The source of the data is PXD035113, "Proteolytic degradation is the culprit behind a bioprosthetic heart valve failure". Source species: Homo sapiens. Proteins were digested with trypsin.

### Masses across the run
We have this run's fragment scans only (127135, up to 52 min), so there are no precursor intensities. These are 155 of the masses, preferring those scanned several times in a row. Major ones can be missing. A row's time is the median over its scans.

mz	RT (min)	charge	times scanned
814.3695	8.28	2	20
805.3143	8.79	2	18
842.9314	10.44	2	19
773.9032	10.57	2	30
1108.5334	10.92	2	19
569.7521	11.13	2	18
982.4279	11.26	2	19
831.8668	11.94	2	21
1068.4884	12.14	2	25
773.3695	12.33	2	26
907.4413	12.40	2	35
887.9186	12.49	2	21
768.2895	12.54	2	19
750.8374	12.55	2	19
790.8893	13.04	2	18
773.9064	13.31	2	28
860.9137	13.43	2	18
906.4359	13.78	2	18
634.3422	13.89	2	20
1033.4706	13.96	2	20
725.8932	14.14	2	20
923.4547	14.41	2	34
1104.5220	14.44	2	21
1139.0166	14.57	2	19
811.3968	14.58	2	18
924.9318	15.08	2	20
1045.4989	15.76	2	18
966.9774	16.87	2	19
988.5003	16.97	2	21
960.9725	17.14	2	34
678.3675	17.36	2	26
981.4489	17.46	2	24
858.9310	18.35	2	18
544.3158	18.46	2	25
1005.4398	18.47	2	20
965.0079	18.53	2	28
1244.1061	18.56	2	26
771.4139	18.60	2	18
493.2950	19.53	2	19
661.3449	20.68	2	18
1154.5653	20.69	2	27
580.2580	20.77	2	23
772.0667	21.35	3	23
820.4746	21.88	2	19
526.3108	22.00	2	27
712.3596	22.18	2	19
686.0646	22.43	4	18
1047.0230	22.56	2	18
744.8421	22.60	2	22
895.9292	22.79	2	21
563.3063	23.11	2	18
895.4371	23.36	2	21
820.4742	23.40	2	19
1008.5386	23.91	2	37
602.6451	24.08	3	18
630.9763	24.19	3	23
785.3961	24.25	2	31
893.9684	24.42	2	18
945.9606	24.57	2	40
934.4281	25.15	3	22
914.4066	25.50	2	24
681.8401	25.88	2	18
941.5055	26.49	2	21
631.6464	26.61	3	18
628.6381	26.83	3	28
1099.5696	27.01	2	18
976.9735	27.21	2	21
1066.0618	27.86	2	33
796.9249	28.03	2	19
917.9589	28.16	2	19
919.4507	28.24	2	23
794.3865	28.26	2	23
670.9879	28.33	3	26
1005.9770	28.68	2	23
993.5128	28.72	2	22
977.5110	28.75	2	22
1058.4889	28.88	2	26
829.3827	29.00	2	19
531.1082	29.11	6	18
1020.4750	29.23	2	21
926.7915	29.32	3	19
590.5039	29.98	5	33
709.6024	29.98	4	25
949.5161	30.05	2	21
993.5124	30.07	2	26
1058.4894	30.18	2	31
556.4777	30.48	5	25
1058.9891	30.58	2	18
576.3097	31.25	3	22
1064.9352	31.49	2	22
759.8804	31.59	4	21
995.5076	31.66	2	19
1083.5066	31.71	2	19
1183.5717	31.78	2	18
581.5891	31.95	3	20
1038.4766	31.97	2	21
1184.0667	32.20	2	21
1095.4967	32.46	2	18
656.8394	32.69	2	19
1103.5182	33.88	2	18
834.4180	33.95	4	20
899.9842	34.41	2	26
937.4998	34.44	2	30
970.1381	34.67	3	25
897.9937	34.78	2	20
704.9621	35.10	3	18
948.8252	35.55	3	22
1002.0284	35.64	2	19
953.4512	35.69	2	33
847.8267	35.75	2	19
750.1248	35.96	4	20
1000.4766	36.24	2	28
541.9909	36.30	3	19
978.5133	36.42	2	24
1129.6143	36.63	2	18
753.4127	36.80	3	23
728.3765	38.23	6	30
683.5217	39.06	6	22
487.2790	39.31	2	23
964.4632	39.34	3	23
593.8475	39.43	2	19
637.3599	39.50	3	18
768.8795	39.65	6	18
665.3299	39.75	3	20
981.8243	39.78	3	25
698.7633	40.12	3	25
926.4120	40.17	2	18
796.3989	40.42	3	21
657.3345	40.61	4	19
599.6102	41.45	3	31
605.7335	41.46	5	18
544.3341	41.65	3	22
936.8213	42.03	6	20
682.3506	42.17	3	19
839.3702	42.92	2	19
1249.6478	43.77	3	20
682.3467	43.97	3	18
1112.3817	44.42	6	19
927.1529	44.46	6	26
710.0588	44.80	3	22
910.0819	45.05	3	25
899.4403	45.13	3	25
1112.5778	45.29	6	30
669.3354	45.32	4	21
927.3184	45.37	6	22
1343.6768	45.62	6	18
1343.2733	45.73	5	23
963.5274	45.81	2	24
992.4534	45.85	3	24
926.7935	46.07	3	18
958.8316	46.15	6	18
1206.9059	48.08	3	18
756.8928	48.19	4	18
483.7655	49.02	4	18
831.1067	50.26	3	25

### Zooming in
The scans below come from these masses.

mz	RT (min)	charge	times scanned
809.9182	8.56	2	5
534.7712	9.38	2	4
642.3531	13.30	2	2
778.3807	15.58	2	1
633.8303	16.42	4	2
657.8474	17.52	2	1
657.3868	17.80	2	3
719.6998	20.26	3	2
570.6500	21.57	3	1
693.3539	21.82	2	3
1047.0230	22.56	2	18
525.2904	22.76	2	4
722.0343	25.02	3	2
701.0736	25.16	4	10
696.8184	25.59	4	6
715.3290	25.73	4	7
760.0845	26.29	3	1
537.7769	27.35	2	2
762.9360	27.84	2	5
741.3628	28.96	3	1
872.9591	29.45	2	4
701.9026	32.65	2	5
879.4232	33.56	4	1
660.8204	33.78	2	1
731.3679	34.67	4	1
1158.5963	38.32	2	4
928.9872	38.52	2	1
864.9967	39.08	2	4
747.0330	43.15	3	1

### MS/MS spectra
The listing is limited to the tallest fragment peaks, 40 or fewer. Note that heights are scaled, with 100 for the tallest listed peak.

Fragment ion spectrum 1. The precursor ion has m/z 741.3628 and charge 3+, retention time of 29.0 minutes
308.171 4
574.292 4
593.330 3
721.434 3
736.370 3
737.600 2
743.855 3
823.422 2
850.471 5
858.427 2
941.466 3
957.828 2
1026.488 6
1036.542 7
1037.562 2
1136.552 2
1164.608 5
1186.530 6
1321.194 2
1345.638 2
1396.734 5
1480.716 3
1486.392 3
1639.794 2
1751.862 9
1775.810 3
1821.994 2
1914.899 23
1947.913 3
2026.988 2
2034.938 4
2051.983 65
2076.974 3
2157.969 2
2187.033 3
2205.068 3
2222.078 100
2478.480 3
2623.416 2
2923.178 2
Shortlist:
1. AVHYLDETEQWEKFGLEK | 0.90
Peak identities:
593.330  y5
721.434  y6
850.471  y7
1036.542  y8
1164.608  y9
1751.862  y14
1914.899  y15
2051.983  y16
1026.488  y16^2
308.171  b3
1186.530  b10
574.292  y9-NH3^2
2034.938  y16-NH3
2222.078  precursor

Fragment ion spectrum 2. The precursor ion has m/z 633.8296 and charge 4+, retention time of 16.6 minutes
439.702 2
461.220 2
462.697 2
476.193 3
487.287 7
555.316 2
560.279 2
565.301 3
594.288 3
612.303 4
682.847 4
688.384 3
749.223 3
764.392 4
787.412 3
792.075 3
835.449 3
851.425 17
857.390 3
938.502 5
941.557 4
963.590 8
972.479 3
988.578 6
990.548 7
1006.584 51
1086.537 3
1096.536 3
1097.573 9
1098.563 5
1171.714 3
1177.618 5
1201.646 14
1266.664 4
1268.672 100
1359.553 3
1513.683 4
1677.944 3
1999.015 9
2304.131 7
Shortlist:
1. (cam)-TSETKHDTSLKPISVSYNPATAK | 0.20
2. TSE(cam)TKHDTSLKPISVSYNPATAK | 0.05
The site of the modification is ambiguous.
Peak identities (best match):
487.287  y5
764.392  y7
851.425  y8
688.384  y13^2
792.075  y22^3
476.193  b4
682.847  b12-H2O^2
1098.563  b20-H2O^2

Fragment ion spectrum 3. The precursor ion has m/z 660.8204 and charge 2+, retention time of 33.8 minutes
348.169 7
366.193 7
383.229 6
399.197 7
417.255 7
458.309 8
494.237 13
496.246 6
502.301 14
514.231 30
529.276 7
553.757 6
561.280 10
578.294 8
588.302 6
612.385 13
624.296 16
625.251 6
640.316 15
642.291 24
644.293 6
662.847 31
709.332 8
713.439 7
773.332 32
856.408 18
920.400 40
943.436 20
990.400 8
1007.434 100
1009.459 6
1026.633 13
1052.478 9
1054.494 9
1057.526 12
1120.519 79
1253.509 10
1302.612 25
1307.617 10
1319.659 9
Shortlist:
1. SLLSFMQGYM(ox)K | 0.99
Peak identities:
514.231  y4
642.291  y5
773.332  y6
920.400  y7
1007.434  y8
1120.519  y9
578.294  y5-CH4SO
709.332  y6-CH4SO
856.408  y7-CH4SO
943.436  y8-CH4SO
990.400  y8-NH3
383.229  b4-H2O

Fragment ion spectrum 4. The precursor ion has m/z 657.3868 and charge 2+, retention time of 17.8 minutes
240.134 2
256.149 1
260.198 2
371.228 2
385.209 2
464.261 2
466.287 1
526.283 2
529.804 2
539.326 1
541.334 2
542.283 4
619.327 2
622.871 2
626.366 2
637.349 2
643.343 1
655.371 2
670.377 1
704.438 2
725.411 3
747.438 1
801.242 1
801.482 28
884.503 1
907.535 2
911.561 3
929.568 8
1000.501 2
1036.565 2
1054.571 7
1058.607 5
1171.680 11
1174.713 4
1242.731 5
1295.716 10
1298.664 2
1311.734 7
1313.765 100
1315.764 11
Shortlist:
1. AALEKPTTLELK | 0.99
Peak identities:
260.198  y2
801.482  y7
929.568  y8
1058.607  y9
529.804  y9^2
1171.680  y10
1242.731  y11
385.209  b4
1054.571  b10
371.228  y3-H2O
911.561  y8-H2O
907.535  b9-H2O
1036.565  b10-H2O
1313.765  precursor
542.283  internal PTTLE
655.371  internal PTTLEL

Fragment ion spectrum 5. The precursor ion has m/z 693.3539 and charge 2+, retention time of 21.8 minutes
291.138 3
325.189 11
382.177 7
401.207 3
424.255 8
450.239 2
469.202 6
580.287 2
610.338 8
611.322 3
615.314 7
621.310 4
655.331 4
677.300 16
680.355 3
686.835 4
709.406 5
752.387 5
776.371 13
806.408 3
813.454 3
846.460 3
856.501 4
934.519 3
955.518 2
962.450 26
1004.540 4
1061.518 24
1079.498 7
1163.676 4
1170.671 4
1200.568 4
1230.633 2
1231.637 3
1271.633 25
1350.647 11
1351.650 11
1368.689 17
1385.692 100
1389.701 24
Shortlist:
1. NPLVWVHASPEH | 0.99
Peak identities:
382.177  y3
469.202  y4
677.300  y6
776.371  y7
962.450  y8
1061.518  y9
1271.633  y11
325.189  b3
424.255  b4
610.338  b5
709.406  b6
846.460  b7
1004.540  b9
1230.633  b11
1385.692  precursor
1231.637  b11 iso1

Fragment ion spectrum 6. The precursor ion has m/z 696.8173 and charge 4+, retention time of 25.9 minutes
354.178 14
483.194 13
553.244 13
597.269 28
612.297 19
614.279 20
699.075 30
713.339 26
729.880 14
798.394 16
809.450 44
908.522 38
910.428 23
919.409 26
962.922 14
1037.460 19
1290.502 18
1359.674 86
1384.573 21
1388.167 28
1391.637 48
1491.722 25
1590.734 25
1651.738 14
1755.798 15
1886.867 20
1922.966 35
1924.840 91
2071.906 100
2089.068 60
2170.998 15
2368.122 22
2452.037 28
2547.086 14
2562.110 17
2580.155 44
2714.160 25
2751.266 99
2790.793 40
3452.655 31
Shortlist:
1. WQQGNVFSC(cam)SVMHEALHN(-nh3)HYTQK | 0.25
2. WQQGNVFSC(cam)SVMHEALHNHYTQ(-nh3)K | 0.15
The site of the modification is ambiguous.
Peak identities (best match):
910.428  y7
612.297  y10^2
1590.734  y13
919.409  y15^2
1924.840  y16
962.922  y16^2
2071.906  y17
2170.998  y18
614.279  b5
713.339  b6
2580.155  y22-H2O
483.194  b4-NH3

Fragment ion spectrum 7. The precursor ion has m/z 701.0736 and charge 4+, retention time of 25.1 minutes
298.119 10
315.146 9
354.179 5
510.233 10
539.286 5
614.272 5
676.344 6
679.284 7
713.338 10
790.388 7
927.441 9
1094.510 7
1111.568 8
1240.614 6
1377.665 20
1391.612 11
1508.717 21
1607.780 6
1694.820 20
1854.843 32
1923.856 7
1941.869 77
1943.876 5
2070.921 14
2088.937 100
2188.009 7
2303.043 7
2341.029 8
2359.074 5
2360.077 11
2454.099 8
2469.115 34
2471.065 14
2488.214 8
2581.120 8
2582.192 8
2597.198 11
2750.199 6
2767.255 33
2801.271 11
Shortlist:
1. WQQGNVFSC(cam)SVMHEALHNHYTQK | 0.99
Peak identities:
539.286  y4
676.344  y5
790.388  y6
927.441  y7
1111.568  y9
1240.614  y10
1377.665  y11
1508.717  y12
1607.780  y13
1694.820  y14
1854.843  y15
1941.869  y16
2088.937  y17
2188.009  y18
1094.510  y18^2
2359.074  y20
315.146  b2
614.272  b5
713.338  b6
1923.856  y16-H2O
2070.921  y17-H2O
2469.115  y21-H2O
2597.198  y22-H2O
298.119  b2-NH3
2801.271  precursor
2360.077  y20 iso1

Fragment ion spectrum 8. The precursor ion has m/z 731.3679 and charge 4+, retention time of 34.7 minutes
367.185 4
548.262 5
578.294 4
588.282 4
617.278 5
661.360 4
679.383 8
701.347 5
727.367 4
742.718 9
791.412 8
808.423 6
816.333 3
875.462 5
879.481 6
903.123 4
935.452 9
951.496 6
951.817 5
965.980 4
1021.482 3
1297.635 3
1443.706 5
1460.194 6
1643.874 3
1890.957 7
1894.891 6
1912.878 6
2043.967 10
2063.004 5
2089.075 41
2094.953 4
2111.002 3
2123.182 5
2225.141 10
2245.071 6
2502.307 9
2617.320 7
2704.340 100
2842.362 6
Shortlist:
1. AFSDYIHPVC(cam)LPDRETAASLLQAGYK | 0.55
Peak identities:
679.383  y6
879.481  y8
2089.075  y19
742.718  y20^3
2502.307  y22
2617.320  y23
2704.340  y24
2043.967  b18

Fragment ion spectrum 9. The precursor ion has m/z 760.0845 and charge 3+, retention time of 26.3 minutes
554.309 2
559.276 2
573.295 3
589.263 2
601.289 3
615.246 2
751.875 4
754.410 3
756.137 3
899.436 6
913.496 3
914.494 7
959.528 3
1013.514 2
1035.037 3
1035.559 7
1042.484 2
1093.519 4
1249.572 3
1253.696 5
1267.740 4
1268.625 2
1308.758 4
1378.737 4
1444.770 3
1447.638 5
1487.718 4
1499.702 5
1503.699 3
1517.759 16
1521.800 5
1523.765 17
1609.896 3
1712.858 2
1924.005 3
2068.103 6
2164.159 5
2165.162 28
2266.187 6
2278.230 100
Shortlist:
1. LPEITDLKDKLISAQHNQSK | 0.90
Peak identities:
899.436  y8
1253.696  y11
1609.896  y14
913.496  y16^2
2068.103  y18
2165.162  y19
554.309  b5
754.410  precursor-NH3^3
2278.230  precursor

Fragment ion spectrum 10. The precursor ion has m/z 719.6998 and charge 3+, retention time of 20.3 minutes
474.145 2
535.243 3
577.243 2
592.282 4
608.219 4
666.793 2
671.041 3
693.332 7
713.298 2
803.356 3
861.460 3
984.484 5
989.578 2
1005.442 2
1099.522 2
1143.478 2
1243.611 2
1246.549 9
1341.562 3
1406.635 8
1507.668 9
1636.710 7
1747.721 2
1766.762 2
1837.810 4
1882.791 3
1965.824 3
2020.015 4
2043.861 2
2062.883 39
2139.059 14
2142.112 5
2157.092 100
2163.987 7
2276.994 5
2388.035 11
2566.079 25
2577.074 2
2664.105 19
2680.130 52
Shortlist:
1. HSNLMLEDLDKSQEEIKK | 0.60
Peak identities:
861.460  y7
989.578  y8
2020.015  y17
2157.092  precursor

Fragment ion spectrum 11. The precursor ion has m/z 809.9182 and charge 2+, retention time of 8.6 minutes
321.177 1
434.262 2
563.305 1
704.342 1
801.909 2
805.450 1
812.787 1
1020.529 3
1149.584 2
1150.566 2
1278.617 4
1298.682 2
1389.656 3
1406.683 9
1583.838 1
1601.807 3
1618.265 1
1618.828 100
Shortlist:
1. VLQEESQNKEISSK | 0.99
Peak identities:
321.177  y3
434.262  y4
563.305  y5
805.450  y7
1020.529  y9
1149.584  y10
1278.617  y11
1406.683  y12
1298.682  b11
1389.656  y12-NH3
1618.828  precursor

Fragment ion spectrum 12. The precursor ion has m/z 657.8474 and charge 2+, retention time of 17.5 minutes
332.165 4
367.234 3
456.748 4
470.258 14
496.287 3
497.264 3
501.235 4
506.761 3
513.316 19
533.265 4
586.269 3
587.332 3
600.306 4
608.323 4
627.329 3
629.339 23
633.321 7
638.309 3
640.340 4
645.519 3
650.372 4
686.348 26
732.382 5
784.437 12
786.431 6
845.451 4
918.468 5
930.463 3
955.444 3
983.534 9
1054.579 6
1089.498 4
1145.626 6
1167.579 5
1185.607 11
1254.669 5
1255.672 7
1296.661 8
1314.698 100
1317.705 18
Shortlist:
1. M(ox)LAAQGVDPGLAR | 0.90
Peak identities:
513.316  y5
784.437  y8
456.748  y9^2
983.534  y10
1054.579  y11
332.165  b3
496.287  y5-NH3
1314.698  precursor

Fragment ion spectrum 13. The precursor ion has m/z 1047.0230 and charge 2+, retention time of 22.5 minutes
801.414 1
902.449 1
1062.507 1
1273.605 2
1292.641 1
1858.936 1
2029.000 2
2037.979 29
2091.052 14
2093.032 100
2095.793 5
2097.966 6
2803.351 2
Shortlist:
1. AYKSELEEQLTPVAEETR | 0.60
Peak identities:
801.414  y7
902.449  y8
1858.936  y16
1292.641  b11
2093.032  precursor

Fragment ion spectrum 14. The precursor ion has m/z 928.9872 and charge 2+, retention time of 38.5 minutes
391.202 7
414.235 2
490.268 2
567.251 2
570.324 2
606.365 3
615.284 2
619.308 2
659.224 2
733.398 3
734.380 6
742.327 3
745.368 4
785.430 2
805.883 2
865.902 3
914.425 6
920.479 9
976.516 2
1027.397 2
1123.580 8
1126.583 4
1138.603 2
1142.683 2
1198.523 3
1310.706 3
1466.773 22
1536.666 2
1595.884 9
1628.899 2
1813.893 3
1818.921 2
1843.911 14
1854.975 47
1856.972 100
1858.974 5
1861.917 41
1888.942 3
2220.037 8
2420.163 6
Shortlist:
1. FN(deam)KPFVFLMIEQNTK | 0.60
Peak identities:
490.268  y4
619.308  y5
976.516  y8
1123.580  y9
1466.773  y12
391.202  b3
734.380  b6
920.479  precursor-NH3^2
1856.972  precursor

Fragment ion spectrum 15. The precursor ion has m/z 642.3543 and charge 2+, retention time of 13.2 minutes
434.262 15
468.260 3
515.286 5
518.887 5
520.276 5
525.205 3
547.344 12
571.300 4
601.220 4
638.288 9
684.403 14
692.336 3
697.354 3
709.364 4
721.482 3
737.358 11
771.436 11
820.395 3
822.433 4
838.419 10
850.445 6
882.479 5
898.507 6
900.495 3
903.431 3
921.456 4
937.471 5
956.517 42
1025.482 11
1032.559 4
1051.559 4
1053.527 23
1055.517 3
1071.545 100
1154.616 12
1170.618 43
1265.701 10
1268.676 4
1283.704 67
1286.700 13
Shortlist:
1. LVN(deam)GQSHISLSK | 0.99
Peak identities:
434.262  y4
547.344  y5
684.403  y6
771.436  y7
956.517  y9
1071.545  y10
1170.618  y11
737.358  b7
850.445  b8
937.471  b9
882.479  y8-NH3
1053.527  y10-H2O
1032.559  b10-H2O
709.364  a7
1283.704  precursor

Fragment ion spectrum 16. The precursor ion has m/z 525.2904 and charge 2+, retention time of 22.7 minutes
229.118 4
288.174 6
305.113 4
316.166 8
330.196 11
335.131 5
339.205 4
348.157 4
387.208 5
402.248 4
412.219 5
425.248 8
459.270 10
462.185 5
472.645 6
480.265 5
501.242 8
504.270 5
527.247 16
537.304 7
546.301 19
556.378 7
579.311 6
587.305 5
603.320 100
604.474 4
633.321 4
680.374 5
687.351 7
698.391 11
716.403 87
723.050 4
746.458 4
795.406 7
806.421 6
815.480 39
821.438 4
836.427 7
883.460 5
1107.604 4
Shortlist:
1. FSVLGSGLNR | 0.99
Peak identities:
402.248  y3
459.270  y4
546.301  y5
603.320  y6
716.403  y7
815.480  y8
698.391  y7-H2O
316.166  b3-H2O

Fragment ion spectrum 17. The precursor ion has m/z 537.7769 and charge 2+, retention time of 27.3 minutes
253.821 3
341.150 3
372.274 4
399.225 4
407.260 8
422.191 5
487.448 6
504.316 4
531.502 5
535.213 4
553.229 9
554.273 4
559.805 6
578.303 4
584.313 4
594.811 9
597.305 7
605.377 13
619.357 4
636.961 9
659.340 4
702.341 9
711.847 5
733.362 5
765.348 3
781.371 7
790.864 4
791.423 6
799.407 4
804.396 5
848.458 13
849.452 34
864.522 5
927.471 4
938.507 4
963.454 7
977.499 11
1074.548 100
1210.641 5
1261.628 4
Shortlist:
1. PEGGETPLFK | 0.99
Peak identities:
407.260  y3
504.316  y4
605.377  y5
791.423  y7
848.458  y8
977.499  y9
341.150  b4
781.371  b8
553.229  b6-H2O
1074.548  precursor

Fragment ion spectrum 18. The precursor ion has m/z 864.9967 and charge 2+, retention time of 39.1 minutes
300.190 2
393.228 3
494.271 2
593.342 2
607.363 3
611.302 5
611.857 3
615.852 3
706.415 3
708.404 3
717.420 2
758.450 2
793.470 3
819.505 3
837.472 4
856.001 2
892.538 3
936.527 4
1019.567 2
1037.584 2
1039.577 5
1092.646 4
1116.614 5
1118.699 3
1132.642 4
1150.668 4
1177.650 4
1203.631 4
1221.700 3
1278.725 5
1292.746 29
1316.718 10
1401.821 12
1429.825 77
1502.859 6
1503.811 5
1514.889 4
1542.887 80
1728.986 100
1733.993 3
Shortlist:
1. LLSHC(cam)LLVTLAAHLPA | 0.99
Peak identities:
300.190  y3
793.470  y8
892.538  y9
1118.699  y11
1278.725  y12
708.404  y13^2
611.302  b5
837.472  b7
936.527  b8
1037.584  b9
1150.668  b10
1221.700  b11
1292.746  b12
1429.825  b13
1542.887  b14
1019.567  b9-H2O
1132.642  b10-H2O
706.415  b13-H2O^2
1514.889  a14
856.001  precursor-H2O^2
1728.986  precursor
393.228  internal LAAH

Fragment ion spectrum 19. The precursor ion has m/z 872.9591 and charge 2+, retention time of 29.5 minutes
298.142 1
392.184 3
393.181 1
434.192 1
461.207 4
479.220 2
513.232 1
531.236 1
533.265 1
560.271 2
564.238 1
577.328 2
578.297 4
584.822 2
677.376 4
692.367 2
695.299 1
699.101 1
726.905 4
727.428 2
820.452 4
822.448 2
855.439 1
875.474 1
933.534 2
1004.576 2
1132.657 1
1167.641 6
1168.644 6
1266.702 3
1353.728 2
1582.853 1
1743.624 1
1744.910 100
Shortlist:
1. YEVSVYALKDTLTSR | 0.99
Peak identities:
577.328  y5
692.367  y6
820.452  y7
933.534  y8
1004.576  y9
1167.641  y10
1266.702  y11
1353.728  y12
677.376  y12^2
726.905  y13^2
392.184  b3
479.220  b4
461.207  b4-H2O
560.271  b5-H2O
1744.910  precursor
1168.644  y10 iso1

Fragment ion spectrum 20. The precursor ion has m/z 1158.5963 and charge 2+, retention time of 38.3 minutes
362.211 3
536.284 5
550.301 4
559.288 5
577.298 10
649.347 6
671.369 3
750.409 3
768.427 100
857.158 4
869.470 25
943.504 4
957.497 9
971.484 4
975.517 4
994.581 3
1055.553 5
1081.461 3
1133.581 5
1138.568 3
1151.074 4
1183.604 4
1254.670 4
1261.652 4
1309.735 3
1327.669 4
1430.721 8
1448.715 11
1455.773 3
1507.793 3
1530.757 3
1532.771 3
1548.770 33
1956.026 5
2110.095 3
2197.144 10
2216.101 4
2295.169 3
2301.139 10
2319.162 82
Shortlist:
1. FTQVTPTSLSAQWTPPNVQLT | 0.90
Peak identities:
671.369  y6
768.427  y7
869.470  y8
1055.553  y9
1183.604  y10
1254.670  y11
577.298  b5
975.517  b9
1133.581  b11
1261.652  b12
1548.770  b14
2197.144  b20
750.409  y7-H2O
559.288  b5-H2O
957.497  b9-H2O
1430.721  b13-NH3
1530.757  b14-H2O
536.284  internal PPNVQ

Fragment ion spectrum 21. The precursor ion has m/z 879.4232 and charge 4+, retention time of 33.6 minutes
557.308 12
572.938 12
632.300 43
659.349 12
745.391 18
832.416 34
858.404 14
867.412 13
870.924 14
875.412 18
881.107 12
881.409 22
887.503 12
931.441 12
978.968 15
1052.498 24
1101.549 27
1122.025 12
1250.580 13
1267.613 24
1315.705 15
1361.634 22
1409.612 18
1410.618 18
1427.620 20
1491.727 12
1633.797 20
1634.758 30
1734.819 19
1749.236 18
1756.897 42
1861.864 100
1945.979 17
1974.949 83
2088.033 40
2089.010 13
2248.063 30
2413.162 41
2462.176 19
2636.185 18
Shortlist:
1. NGHSESSGLIHLEGDTVQIIC(cam)NTGYSLQNNEK | 0.90
Peak identities:
632.300  y5
745.391  y6
832.416  y7
1052.498  y9
1427.620  y12
1361.634  b13
867.412  b17^2
1861.864  b18
931.441  b18^2
1974.949  b19
2088.033  b20
2248.063  b21
1409.612  y12-H2O
858.404  b17-H2O^2
978.968  b19-H2O^2
1410.618  y12-H2O iso1

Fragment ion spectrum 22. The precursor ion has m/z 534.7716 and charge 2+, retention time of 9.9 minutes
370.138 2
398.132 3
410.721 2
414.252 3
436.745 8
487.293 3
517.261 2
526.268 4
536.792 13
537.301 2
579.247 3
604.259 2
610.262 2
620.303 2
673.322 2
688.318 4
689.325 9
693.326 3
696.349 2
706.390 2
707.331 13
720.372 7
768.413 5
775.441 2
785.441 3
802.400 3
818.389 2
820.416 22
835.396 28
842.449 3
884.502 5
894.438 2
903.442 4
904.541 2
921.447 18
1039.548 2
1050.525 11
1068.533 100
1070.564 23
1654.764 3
Shortlist:
1. FTISRDDSK | 0.98
Peak identities:
620.303  y5
707.331  y6
820.416  y7
921.447  y8
720.372  b6
835.396  b7
689.325  y6-H2O
802.400  y7-H2O
903.442  y8-H2O
1068.533  precursor

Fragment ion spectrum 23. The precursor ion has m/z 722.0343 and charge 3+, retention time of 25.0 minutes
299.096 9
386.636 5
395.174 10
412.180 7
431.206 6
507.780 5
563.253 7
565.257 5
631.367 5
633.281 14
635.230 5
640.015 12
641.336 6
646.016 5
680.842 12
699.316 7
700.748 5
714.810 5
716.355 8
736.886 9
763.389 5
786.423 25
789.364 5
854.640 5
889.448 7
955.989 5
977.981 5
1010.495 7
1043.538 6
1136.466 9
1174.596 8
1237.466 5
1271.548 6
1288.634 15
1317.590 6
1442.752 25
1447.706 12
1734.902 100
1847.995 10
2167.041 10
Shortlist:
1. DNSIYVLANLGDKKPC(cam)NSR | 0.90
Peak identities:
633.281  y5
1174.596  y10
1288.634  y11
736.886  y13^2
786.423  y14^2
1734.902  y15
1847.995  y16
299.096  b3-H2O
412.180  b4-H2O
716.355  precursor-NH3^3

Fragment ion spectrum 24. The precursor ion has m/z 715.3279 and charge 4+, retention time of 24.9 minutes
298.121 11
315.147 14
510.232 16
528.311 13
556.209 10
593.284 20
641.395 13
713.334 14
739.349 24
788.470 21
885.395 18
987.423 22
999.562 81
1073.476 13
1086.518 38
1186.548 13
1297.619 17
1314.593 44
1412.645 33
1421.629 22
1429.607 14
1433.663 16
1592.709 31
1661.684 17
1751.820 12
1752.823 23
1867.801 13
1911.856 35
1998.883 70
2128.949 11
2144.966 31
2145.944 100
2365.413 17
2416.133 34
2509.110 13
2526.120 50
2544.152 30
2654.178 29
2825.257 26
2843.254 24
Shortlist:
1. WQQGNVFSC(cam)SVMHEALH(cam)NHYTQK | 0.15
2. WQQGNVFSC(cam)SVMHEALHNH(cam)YTQK | 0.15
3. WQQGNVFSC(cam)SVMHE(cam)ALHNHYTQK | 0.05
The site of the modification is ambiguous.
Peak identities (best match):
1297.619  y10
1751.820  y14
1911.856  y15
1998.883  y16
2145.944  y17
1073.476  y17^2
2544.152  y21
315.147  b2
713.334  b6
2128.949  y17-NH3
2526.120  y21-H2O
2654.178  y22-H2O
298.121  b2-NH3
1752.823  y14 iso1

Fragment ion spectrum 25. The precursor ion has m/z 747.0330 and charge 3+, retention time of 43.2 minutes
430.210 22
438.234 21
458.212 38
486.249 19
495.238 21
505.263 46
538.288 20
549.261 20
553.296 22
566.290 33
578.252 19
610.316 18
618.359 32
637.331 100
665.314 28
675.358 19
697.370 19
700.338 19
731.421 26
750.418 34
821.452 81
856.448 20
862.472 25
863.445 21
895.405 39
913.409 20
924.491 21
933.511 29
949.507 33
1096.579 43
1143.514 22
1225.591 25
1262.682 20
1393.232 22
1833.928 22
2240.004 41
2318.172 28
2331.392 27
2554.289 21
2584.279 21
Shortlist:
1. GYGSTQATFMVFQALAQYQK | 0.90
Peak identities:
438.234  y3
566.290  y4
637.331  y5
750.418  y6
821.452  y7
949.507  y8
1096.579  y9
913.409  b9
1143.514  b11
549.261  y4-NH3
895.405  b9-H2O

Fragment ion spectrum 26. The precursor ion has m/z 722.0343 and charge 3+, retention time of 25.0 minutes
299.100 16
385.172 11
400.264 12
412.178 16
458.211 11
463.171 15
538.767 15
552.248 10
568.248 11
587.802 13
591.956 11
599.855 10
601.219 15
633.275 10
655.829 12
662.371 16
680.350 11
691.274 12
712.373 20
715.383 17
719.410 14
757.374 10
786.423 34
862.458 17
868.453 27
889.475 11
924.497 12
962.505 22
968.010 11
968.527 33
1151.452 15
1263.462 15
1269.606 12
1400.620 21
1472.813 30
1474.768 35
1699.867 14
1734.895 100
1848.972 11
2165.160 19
The same precursor as scan 23 and at about the same time. Recurring here: scan 23's y5, y14^2 and y15.
Shortlist:
1. DNSIYVLANLGDKKPC(cam)NSR | 0.90
Peak identities:
633.275  y5
889.475  y7
587.802  y10^2
680.350  y12^2
786.423  y14^2
1734.895  y15
924.497  y16^2
968.010  y17^2
299.100  b3-H2O
412.178  b4-H2O

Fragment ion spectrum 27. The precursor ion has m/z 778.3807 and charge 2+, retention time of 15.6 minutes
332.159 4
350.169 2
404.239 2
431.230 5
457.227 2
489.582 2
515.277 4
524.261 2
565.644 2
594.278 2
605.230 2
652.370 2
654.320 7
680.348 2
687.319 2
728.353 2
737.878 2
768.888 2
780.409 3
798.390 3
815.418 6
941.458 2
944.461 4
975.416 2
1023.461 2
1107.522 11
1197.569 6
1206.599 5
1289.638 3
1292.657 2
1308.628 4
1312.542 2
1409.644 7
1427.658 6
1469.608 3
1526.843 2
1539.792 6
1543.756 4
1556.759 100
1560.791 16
Shortlist:
1. TFTVYEYHRPDK | 0.99
Peak identities:
815.418  y6
944.461  y7
1107.522  y8
1206.599  y9
654.320  y10^2
350.169  b3
1197.569  b9
1409.644  b11
798.390  y6-NH3
1289.638  y10-H2O
332.159  b3-H2O
431.230  b4-H2O
1023.461  b8-H2O
457.227  internal YHR

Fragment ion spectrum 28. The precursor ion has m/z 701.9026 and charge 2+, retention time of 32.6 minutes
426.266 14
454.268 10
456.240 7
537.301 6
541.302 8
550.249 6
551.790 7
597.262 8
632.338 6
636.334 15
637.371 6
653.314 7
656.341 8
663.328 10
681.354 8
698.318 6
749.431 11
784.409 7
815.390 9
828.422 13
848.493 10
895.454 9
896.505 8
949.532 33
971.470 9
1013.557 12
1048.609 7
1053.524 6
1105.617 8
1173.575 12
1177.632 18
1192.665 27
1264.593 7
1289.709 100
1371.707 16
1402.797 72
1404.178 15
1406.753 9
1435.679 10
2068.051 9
Shortlist:
1. LPSGVTVLEFNVK | 0.99
Peak identities:
636.334  y5
749.431  y6
848.493  y7
949.532  y8
1048.609  y9
1105.617  y10
1192.665  y11
1289.709  y12
454.268  b5
896.505  b9
537.301  b6-H2O
1402.797  precursor
541.302  internal PSGVTV

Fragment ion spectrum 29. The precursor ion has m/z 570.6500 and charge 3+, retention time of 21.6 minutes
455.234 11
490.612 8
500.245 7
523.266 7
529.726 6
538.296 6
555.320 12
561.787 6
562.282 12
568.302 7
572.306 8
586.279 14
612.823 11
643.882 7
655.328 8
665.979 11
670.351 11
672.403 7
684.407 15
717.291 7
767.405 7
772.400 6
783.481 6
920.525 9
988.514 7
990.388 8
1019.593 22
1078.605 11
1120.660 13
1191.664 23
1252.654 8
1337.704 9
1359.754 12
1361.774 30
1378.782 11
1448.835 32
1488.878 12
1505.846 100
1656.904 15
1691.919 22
Shortlist:
1. GFGSGLATVHVTTVVHK | 0.99
Peak identities:
684.407  y6
783.481  y7
920.525  y8
1019.593  y9
1120.660  y10
1191.664  y11
1361.774  y13
1448.835  y14
1505.846  y15
643.882  y12-H2O^2
672.403  y13-H2O^2
772.400  b9-H2O
455.234  b10-H2O^2

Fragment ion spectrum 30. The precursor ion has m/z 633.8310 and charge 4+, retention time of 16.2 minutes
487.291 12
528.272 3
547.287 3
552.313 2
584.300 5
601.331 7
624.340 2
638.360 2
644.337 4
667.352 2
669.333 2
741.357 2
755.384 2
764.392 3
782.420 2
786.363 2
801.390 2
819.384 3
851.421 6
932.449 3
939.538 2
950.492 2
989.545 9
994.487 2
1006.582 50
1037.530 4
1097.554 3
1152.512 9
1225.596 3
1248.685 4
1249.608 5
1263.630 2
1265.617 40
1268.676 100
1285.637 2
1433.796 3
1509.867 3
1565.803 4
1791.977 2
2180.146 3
Shortlist:
1. (cam)-TSETKHDTSLKPISVSYNPATAK | 0.20
2. TSETKH(cam)DTSLKPISVSYNPATAK | 0.10
3. TSETK(cam)HDTSLKPISVSYNPATAK | 0.05
The site of the modification is ambiguous.
Peak identities (best match):
487.291  y5
601.331  y6
764.392  y7
851.421  y8
950.492  y9
1037.530  y10
624.340  y12^2
1791.977  y17
741.357  b6
1285.637  b11
528.272  b14^3
584.300  y6-NH3
1565.803  b14-NH3

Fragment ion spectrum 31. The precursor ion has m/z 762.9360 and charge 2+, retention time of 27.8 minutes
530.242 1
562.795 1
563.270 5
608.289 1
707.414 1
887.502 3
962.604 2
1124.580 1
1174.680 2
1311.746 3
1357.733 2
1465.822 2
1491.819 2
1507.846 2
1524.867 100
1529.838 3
Shortlist:
1. (cam)-RHPDYSVVLLLR | 0.35
Peak identities:
962.604  y8
1174.680  y10
1311.746  y11
563.270  b4
1124.580  b9
562.795  b9^2
1524.867  precursor

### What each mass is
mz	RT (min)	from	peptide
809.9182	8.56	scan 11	VLQEESQNKEISSK
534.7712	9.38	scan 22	FTISRDDSK
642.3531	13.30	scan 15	LVN(deam)GQSHISLSK
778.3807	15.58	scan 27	TFTVYEYHRPDK
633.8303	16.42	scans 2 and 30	(cam)-TSETKHDTSLKPISVSYNPATAK (only a guess)
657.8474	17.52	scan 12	M(ox)LAAQGVDPGLAR
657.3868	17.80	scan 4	AALEKPTTLELK
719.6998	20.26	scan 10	HSNLMLEDLDKSQEEIKK (uncertain)
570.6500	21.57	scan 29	GFGSGLATVHVTTVVHK
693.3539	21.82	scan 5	NPLVWVHASPEH
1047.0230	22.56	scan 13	AYKSELEEQLTPVAEETR (uncertain)
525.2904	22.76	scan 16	FSVLGSGLNR
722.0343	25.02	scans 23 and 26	DNSIYVLANLGDKKPC(cam)NSR
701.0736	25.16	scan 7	WQQGNVFSC(cam)SVMHEALHNHYTQK
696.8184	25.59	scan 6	WQQGNVFSC(cam)SVMHEALHN(-nh3)HYTQK (only a guess)
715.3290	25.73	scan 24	WQQGNVFSC(cam)SVMHEALH(cam)NHYTQK (only a guess)
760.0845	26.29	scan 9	LPEITDLKDKLISAQHNQSK
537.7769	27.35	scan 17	PEGGETPLFK
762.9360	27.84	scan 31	(cam)-RHPDYSVVLLLR (only a guess)
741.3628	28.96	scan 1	AVHYLDETEQWEKFGLEK
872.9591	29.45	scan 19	YEVSVYALKDTLTSR
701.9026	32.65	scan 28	LPSGVTVLEFNVK
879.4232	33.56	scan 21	NGHSESSGLIHLEGDTVQIIC(cam)NTGYSLQNNEK
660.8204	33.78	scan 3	SLLSFMQGYM(ox)K
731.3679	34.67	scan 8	AFSDYIHPVC(cam)LPDRETAASLLQAGYK (uncertain)
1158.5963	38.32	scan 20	FTQVTPTSLSAQWTPPNVQLT
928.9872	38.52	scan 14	FN(deam)KPFVFLMIEQNTK (uncertain)
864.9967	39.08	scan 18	LLSHC(cam)LLVTLAAHLPA
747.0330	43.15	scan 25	GYGSTQATFMVFQALAQYQK